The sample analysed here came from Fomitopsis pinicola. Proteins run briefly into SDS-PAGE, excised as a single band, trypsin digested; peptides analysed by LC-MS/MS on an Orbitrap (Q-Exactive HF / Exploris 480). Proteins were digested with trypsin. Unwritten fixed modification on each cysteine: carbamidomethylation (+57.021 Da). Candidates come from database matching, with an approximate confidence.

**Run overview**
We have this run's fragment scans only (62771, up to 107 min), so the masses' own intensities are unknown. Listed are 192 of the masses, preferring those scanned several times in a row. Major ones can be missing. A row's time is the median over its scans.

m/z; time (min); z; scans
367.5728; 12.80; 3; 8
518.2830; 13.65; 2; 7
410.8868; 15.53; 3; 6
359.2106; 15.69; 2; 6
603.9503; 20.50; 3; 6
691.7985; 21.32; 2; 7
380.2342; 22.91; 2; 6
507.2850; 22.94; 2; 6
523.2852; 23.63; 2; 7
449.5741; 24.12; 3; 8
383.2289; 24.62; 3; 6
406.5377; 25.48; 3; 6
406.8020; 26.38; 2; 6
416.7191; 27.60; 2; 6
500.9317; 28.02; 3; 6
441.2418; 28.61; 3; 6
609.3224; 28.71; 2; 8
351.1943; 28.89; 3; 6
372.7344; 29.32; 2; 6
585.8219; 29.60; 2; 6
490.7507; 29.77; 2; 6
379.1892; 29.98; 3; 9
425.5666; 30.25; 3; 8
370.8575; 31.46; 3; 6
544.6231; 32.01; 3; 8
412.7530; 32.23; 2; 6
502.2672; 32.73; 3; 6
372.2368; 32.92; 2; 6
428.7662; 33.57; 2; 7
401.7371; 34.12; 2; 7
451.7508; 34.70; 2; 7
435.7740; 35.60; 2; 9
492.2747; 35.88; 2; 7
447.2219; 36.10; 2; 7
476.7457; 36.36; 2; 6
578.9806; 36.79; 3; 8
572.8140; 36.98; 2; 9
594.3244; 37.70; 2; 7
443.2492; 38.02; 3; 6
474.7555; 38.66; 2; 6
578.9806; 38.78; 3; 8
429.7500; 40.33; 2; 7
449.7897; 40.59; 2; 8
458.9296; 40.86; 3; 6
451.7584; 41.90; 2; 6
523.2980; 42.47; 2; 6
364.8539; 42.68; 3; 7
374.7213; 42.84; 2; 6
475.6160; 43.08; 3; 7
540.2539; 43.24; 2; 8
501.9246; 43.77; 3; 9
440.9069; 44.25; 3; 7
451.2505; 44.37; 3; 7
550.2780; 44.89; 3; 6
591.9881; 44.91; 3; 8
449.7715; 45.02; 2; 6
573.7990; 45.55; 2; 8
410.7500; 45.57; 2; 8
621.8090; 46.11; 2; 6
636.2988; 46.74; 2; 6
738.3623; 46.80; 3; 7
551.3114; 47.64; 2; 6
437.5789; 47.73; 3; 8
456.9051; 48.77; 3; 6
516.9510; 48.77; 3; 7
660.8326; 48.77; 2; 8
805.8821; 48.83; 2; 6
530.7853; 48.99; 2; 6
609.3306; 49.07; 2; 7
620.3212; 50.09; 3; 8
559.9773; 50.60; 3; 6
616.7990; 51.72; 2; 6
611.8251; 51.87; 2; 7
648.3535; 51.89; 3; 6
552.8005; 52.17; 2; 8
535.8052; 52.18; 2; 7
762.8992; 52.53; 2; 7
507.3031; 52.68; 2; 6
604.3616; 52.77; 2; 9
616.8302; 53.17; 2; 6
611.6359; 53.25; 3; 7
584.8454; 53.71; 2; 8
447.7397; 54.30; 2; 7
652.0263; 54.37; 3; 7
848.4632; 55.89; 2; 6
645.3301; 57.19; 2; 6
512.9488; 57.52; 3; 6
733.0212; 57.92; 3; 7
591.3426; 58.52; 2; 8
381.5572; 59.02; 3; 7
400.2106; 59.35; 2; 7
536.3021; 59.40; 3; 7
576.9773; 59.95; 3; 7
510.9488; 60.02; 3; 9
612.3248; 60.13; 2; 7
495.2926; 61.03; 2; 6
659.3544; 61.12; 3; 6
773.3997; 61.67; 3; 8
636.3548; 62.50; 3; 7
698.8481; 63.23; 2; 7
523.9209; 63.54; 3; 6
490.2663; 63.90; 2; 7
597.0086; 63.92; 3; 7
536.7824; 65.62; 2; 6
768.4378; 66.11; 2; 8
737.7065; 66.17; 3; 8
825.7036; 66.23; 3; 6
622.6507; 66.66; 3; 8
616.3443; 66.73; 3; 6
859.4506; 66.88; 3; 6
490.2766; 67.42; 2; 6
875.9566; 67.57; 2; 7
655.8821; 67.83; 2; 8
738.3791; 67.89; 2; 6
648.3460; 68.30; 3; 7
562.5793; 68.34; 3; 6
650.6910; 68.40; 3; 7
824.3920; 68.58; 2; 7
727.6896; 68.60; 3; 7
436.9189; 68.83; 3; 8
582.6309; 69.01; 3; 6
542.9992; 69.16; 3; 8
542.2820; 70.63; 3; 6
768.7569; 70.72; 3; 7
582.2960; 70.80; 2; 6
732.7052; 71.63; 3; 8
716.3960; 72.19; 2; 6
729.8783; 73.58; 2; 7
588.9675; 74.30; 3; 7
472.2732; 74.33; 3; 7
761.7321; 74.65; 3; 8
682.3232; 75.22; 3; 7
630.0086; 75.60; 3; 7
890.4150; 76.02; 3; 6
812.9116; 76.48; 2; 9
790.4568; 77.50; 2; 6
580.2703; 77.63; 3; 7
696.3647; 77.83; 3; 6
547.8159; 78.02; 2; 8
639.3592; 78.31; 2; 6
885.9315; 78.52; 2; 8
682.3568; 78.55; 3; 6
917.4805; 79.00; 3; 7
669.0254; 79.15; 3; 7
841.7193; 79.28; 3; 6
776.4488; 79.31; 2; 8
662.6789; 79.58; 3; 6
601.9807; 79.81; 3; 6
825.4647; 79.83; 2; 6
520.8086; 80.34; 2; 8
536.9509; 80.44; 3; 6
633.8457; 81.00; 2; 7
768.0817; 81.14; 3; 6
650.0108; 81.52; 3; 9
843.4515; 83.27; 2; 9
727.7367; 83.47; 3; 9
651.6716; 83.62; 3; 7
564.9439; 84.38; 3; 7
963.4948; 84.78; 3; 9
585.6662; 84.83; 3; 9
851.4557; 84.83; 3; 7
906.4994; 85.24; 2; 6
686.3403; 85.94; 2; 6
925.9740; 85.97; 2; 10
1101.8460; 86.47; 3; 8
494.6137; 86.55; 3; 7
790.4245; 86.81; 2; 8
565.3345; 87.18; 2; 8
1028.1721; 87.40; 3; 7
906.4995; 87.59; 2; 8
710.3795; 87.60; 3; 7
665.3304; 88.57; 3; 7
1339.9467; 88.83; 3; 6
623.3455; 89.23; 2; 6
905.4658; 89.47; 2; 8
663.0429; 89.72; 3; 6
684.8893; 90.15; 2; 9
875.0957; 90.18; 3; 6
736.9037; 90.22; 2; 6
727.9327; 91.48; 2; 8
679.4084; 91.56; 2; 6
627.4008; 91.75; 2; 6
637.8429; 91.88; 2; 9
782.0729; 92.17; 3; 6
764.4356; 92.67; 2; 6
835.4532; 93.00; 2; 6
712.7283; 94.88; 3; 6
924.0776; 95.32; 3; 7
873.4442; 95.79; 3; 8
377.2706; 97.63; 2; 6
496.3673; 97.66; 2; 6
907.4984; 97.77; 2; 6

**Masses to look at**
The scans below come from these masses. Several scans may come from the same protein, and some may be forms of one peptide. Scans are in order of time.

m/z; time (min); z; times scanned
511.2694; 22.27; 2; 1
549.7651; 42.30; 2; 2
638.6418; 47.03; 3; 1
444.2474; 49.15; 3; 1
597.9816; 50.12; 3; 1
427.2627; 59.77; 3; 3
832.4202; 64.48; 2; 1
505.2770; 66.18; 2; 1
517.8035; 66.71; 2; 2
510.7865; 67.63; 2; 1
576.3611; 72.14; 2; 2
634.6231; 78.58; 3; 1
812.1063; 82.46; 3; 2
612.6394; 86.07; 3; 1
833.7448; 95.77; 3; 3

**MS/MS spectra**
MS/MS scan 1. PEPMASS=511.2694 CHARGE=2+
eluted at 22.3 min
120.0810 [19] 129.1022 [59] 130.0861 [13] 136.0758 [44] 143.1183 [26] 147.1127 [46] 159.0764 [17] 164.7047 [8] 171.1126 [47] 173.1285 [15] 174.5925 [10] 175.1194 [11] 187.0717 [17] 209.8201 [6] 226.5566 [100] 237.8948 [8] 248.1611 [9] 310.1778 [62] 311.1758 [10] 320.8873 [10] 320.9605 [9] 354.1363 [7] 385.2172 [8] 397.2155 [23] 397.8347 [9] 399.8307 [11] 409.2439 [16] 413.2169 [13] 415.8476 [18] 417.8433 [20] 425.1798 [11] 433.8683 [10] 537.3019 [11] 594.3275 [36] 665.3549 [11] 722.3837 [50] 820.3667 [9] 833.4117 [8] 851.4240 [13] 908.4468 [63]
Peptide matches:
* LGEGAGGAVYK (99%)
Fragment assignments:
129.1022 → y1-H2O
130.0861 → y1-NH3
136.0758 → Imm-Y
143.1183 → a2
147.1127 → y1
159.0764 → internal GE-CO
171.1126 → b2
187.0717 → internal GE
310.1778 → y2
409.2439 → y3
537.3019 → y5
594.3275 → y6
665.3549 → y7
722.3837 → y8
833.4117 → y9-H2O
851.4240 → y9
908.4468 → y10

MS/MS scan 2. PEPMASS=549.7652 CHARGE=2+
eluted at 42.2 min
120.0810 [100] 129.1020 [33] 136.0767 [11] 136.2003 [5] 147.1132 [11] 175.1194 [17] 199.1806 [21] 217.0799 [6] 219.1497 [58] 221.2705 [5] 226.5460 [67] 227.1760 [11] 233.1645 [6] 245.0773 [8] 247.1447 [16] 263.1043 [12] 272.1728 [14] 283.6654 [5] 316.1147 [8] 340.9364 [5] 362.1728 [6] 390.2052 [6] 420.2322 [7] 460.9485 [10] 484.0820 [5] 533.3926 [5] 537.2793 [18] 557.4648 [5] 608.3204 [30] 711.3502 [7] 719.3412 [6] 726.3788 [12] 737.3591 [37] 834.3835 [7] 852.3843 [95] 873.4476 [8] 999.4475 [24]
Peptide matches:
* VFDEAFQSR (99%)
Fragment assignments:
120.0810 → Imm-F
175.1194 → y1
219.1497 → a2
245.0773 → internal DE
247.1447 → b2
263.1043 → internal FD
316.1147 → internal DEA
362.1728 → b3
390.2052 → y3
537.2793 → y4
608.3204 → y5
719.3412 → y6-H2O
737.3591 → y6
834.3835 → y7-H2O
852.3843 → y7
999.4475 → y8

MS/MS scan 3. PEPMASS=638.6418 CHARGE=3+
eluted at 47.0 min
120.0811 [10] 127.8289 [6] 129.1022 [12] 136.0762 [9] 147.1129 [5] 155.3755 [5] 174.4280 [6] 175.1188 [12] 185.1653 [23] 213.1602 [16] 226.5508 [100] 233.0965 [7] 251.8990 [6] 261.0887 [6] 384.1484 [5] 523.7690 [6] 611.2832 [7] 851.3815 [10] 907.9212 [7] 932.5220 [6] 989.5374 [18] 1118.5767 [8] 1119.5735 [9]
Peptide matches:
* VLMEYCEGGSLESVGKR (90%)
Fragment assignments:
136.0762 → Imm-Y
175.1188 → y1
185.1653 → a2
213.1602 → b2
851.3815 → y15++
907.9212 → y16++
932.5220 → y9
989.5374 → y10
1118.5767 → y11
1119.5735 → y11 isotope

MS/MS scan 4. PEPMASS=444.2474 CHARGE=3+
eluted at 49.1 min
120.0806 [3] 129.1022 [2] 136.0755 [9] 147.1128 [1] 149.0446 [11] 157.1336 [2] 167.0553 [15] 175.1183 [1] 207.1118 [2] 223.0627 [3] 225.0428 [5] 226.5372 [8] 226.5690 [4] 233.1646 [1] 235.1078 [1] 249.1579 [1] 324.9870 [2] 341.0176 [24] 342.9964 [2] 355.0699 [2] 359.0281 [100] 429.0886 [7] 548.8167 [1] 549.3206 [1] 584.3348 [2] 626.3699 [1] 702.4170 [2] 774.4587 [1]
Peptide matches:
* YAAYAFTVIRR (90%)
Fragment assignments:
120.0806 → Imm-F
136.0755 → Imm-Y
175.1183 → y1
207.1118 → a2
235.1078 → b2
548.8167 → y9++
549.3206 → y9++ isotope
584.3348 → y10++
774.4587 → y6-NH3

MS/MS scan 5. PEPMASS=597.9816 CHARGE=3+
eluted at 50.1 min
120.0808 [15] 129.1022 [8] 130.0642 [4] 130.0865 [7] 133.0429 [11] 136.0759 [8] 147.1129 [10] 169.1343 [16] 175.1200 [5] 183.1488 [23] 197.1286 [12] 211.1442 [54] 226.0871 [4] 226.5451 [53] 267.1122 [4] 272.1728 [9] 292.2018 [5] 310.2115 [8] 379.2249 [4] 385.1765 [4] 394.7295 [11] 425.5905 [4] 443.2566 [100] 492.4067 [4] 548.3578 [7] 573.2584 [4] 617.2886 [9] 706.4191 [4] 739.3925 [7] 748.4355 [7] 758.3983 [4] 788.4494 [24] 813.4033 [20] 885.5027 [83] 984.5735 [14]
Peptide matches:
* KTVLYTLCPVTDEPR (90%)
Fragment assignments:
133.0429 → Imm-C(cam)
136.0759 → Imm-Y
175.1200 → y1
272.1728 → y2
617.2886 → y5
706.4191 → b6
813.4033 → y7
Likely also present: LPVPPLASTTAK (2+), giving y1 147.1129, b2 211.1442, b3 310.2115, y8 788.4494, y9 885.5027, y10 984.5735

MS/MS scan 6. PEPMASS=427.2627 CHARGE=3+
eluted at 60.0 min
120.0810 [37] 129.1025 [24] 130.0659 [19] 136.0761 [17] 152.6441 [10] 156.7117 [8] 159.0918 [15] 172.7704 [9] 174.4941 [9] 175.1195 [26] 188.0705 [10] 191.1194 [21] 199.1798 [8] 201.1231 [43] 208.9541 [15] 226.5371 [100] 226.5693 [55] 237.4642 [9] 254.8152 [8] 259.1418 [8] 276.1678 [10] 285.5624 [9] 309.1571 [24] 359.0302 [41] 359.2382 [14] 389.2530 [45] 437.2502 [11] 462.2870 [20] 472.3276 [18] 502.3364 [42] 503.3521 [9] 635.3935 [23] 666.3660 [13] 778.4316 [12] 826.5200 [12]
Peptide matches:
* DIKPPNILLTR (99%)
Fragment assignments:
175.1195 → y1
201.1231 → a2
259.1418 → y2-NH3
276.1678 → y2
309.1571 → internal PPN
389.2530 → y3
437.2502 → internal KPPN
462.2870 → y8++
502.3364 → y4
826.5200 → y7

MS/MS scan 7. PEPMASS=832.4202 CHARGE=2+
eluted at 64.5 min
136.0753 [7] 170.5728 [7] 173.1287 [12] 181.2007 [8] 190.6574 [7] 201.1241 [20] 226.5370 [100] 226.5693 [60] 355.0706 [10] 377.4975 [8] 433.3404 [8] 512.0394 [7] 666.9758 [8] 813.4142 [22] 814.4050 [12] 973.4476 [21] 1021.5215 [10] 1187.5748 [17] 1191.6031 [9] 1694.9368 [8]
Peptide matches:
* TVLYTLCPVTDEPR (90%)
Fragment assignments:
136.0753 → Imm-Y
173.1287 → a2
201.1241 → b2
813.4142 → y7
973.4476 → y8
1187.5748 → y10

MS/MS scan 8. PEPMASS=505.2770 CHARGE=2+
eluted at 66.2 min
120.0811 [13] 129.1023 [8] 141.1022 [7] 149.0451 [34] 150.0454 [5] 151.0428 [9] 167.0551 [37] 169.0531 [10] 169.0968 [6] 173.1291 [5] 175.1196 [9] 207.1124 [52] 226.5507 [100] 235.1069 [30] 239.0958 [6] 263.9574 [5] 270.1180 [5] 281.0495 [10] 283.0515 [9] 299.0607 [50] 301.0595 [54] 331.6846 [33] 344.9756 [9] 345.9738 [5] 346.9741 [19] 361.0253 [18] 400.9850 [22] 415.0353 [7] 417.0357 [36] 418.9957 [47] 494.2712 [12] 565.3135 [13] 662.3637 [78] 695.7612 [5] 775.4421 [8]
Peptide matches:
* SFLPAAFTR (99%)
Fragment assignments:
120.0811 → Imm-F
175.1196 → y1
207.1124 → a2
235.1069 → b2
331.6846 → y6++
494.2712 → y4
565.3135 → y5
662.3637 → y6
775.4421 → y7

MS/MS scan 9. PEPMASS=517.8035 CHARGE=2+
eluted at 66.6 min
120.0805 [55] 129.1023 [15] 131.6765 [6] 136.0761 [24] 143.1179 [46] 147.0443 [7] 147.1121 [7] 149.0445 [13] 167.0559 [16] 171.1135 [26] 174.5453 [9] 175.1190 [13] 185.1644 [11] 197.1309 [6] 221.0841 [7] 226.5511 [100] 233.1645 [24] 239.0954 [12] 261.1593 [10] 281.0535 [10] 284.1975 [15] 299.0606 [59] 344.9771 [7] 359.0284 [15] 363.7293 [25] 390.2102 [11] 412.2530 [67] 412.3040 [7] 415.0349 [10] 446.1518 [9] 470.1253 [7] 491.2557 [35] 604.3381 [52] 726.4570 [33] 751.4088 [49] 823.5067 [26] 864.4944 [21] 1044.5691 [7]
Peptide matches:
* GILFLTTNR (99%)
Fragment assignments:
120.0805 → Imm-F
143.1179 → a2
171.1135 → b2
175.1190 → y1
284.1975 → b3
390.2102 → y3
491.2557 → y4
604.3381 → y5
751.4088 → y6
864.4944 → y7

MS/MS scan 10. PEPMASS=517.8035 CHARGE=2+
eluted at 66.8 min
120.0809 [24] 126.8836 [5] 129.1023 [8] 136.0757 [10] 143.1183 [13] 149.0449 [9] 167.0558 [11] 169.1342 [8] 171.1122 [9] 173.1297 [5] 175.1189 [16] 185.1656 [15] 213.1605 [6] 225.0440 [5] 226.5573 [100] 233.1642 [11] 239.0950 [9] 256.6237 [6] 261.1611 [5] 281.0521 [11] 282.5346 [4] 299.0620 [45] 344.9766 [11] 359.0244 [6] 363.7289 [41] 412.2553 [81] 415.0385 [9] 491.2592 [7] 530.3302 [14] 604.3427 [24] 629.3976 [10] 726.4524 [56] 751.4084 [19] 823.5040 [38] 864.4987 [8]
Same precursor as scan 9 and at about the same time. The peaks in common include that scan's b2, y1, y4, y5, y6 and y7.
Peptide matches:
* GILFLTTNR (99%)
Fragment assignments:
120.0809 → Imm-F
143.1183 → a2
171.1122 → b2
175.1189 → y1
491.2592 → y4
604.3427 → y5
751.4084 → y6
864.4987 → y7

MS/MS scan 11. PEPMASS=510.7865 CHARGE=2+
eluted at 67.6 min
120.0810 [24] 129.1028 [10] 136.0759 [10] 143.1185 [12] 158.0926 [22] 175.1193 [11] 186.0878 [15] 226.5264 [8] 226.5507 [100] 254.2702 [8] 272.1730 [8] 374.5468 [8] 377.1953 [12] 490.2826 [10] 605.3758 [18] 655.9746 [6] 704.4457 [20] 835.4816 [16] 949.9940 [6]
Peptide matches:
* NAMVAVFLR (99%)
Fragment assignments:
120.0810 → Imm-F
158.0926 → a2
175.1193 → y1
186.0878 → b2
605.3758 → y5
704.4457 → y6
835.4816 → y7

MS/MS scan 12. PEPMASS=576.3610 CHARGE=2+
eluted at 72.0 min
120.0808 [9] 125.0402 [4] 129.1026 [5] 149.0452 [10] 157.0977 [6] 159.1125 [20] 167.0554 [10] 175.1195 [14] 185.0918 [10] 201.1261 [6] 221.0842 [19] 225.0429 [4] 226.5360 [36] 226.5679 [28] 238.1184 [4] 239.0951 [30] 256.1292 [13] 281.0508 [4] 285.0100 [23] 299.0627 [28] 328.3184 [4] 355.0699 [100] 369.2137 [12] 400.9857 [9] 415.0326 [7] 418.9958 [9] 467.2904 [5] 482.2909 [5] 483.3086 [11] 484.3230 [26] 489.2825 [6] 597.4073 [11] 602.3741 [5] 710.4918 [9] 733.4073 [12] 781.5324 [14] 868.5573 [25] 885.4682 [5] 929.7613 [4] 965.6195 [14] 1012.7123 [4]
Peptide matches:
* SVPSALIPLVR (99%)
Fragment assignments:
159.1125 → a2
175.1195 → y1
238.1184 → internal PSA-H2O
256.1292 → internal PSA
369.2137 → internal PSAL
467.2904 → y4-NH3
483.3086 → y9++
484.3230 → y4
597.4073 → y5
710.4918 → y6
781.5324 → y7
868.5573 → y8
965.6195 → y9

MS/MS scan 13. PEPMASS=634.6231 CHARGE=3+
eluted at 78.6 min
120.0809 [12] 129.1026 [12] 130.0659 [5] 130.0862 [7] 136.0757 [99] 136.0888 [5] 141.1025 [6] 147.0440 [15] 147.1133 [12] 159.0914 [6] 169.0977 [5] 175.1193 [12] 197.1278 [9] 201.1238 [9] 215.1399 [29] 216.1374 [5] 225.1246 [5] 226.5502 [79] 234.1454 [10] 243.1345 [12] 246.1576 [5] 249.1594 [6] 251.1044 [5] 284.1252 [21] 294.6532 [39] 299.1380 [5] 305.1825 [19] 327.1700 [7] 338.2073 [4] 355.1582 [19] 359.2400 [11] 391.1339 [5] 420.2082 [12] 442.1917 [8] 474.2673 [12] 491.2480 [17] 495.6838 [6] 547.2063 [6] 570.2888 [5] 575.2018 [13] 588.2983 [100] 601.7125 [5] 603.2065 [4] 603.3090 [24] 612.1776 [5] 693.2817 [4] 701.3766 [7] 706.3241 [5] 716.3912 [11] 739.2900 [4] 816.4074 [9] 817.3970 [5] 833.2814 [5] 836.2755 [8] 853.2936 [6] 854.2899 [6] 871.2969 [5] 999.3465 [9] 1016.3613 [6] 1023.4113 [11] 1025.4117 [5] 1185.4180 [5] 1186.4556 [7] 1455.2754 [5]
Peptide matches:
* KFDEWSDDYLEDLAR (99%)
Fragment assignments:
120.0809 → Imm-F
136.0757 → Imm-Y
159.0914 → Imm-W
175.1193 → y1
246.1576 → y2
359.2400 → y3
474.2673 → y4
603.3090 → y5
706.3241 → b5
716.3912 → y6
1023.4113 → b8
1186.4556 → b9

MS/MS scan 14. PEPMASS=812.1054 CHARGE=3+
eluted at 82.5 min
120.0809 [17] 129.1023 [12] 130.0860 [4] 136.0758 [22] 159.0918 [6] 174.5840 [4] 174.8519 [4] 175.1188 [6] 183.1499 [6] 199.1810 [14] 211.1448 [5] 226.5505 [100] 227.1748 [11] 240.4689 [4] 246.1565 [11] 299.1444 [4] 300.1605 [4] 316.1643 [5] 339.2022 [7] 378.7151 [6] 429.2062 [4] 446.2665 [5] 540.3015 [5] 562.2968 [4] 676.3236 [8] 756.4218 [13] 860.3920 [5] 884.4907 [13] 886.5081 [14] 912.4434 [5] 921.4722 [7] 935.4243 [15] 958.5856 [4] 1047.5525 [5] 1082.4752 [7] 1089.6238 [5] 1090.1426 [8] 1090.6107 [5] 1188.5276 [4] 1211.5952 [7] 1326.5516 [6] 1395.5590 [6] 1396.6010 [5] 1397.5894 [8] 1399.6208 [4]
Peptide matches:
* KISELPAFPIQYYAGPGGVEGLK (60%)
Fragment assignments:
120.0809 → Imm-F
129.1023 → y1-H2O
130.0860 → y1-NH3
136.0758 → Imm-Y
339.2022 → internal PIQ
378.7151 → y8++
446.2665 → y4
540.3015 → b10-NH3++
756.4218 → y8
884.4907 → y10
886.5081 → b8
1047.5525 → y11

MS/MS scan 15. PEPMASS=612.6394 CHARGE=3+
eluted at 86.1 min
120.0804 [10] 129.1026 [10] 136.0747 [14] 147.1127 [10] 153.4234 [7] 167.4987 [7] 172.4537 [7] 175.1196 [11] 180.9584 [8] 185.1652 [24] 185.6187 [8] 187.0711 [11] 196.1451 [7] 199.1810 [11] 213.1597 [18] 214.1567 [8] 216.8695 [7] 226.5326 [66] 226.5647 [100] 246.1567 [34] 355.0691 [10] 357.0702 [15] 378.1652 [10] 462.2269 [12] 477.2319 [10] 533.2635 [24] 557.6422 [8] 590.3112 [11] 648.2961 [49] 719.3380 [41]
Peptide matches:
* LVVDYVEADIADATDAR (99%)
Fragment assignments:
136.0747 → Imm-Y
175.1196 → y1
185.1652 → a2
187.0711 → internal AD
213.1597 → b2
246.1567 → y2
378.1652 → internal VDY
462.2269 → y4
477.2319 → internal VVDY
533.2635 → y5
590.3112 → b5
648.2961 → y6
719.3380 → y7

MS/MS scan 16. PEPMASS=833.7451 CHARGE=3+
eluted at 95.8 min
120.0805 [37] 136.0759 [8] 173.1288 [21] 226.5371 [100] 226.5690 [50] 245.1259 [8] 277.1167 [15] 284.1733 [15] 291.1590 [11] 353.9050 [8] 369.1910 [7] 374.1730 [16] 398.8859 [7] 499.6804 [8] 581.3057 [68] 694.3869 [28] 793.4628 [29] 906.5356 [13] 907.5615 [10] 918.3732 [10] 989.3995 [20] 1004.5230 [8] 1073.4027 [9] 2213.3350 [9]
Peptide matches:
* VTPFEWNDEAFEQLVIPAEHK (90%)
Fragment assignments:
120.0805 → Imm-F
173.1288 → a2
284.1733 → y2
291.1590 → y5++
374.1730 → internal PFE
581.3057 → y5
694.3869 → y6
793.4628 → y7
906.5356 → y8

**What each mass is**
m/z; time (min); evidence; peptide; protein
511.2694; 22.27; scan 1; LGEGAGGAVYK; mitogen-activated protein kinase kinase (S8DXH5)
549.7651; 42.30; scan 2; VFDEAFQSR; Uncharacterized protein (S8DUT2)
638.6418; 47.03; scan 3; VLMEYCEGGSLESVGKR; mitogen-activated protein kinase kinase (S8DXH5)
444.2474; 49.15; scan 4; YAAYAFTVIRR; Uncharacterized protein (S8DUT2)
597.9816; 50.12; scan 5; KTVLYTLCPVTDEPR; Uncharacterized protein (S8DUT2)
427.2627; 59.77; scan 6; DIKPPNILLTR; mitogen-activated protein kinase kinase (S8DXH5)
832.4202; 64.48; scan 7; TVLYTLCPVTDEPR; Uncharacterized protein (S8DUT2)
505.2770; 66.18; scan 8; SFLPAAFTR; Very-long-chain (3R)-3-hydroxyacyl-CoA dehydratase (S8EH73)
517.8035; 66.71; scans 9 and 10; GILFLTTNR; Uncharacterized protein (S8DUT2)
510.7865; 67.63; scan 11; NAMVAVFLR; Uncharacterized protein (S8DUT2)
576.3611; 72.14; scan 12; SVPSALIPLVR; Very-long-chain (3R)-3-hydroxyacyl-CoA dehydratase (S8EH73)
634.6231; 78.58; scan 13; KFDEWSDDYLEDLAR; mitogen-activated protein kinase kinase (S8DXH5)
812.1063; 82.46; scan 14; KISELPAFPIQYYAGPGGVEGLK (uncertain); Uncharacterized protein (S8DUT2), if the peptide is right
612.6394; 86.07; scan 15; LVVDYVEADIADATDAR; Uncharacterized protein (S8DUT2)
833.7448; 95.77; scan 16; VTPFEWNDEAFEQLVIPAEHK; Uncharacterized protein (S8DUT2)

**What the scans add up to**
- Scans 1, 3, 6 and 13: 4 peptides of mitogen-activated protein kinase kinase (FOMPIDRAFT_1024909, S8DXH5, Fomitopsis schrenkii). These scans cover residues 116-141, 198-214 and 250-260 of its 439 residues.
- Scans 2, 4, 5, 7, 9, 10, 11, 15 and 16: 8 peptides of Uncharacterized protein (FOMPIDRAFT_130886, S8DUT2, Fomitopsis schrenkii). These scans cover residues 77-87, 214-228, 273-289, 462-482, 588-596, 603-611 and 614-622 of its 716 residues. Scan 14 may belong here too.
- Scans 8 and 12: 2 peptides of Very-long-chain (3R)-3-hydroxyacyl-CoA dehydratase (FOMPIDRAFT_1021776, S8EH73, Fomitopsis schrenkii). These scans cover residues 60-68 and 86-96 of its 299 residues.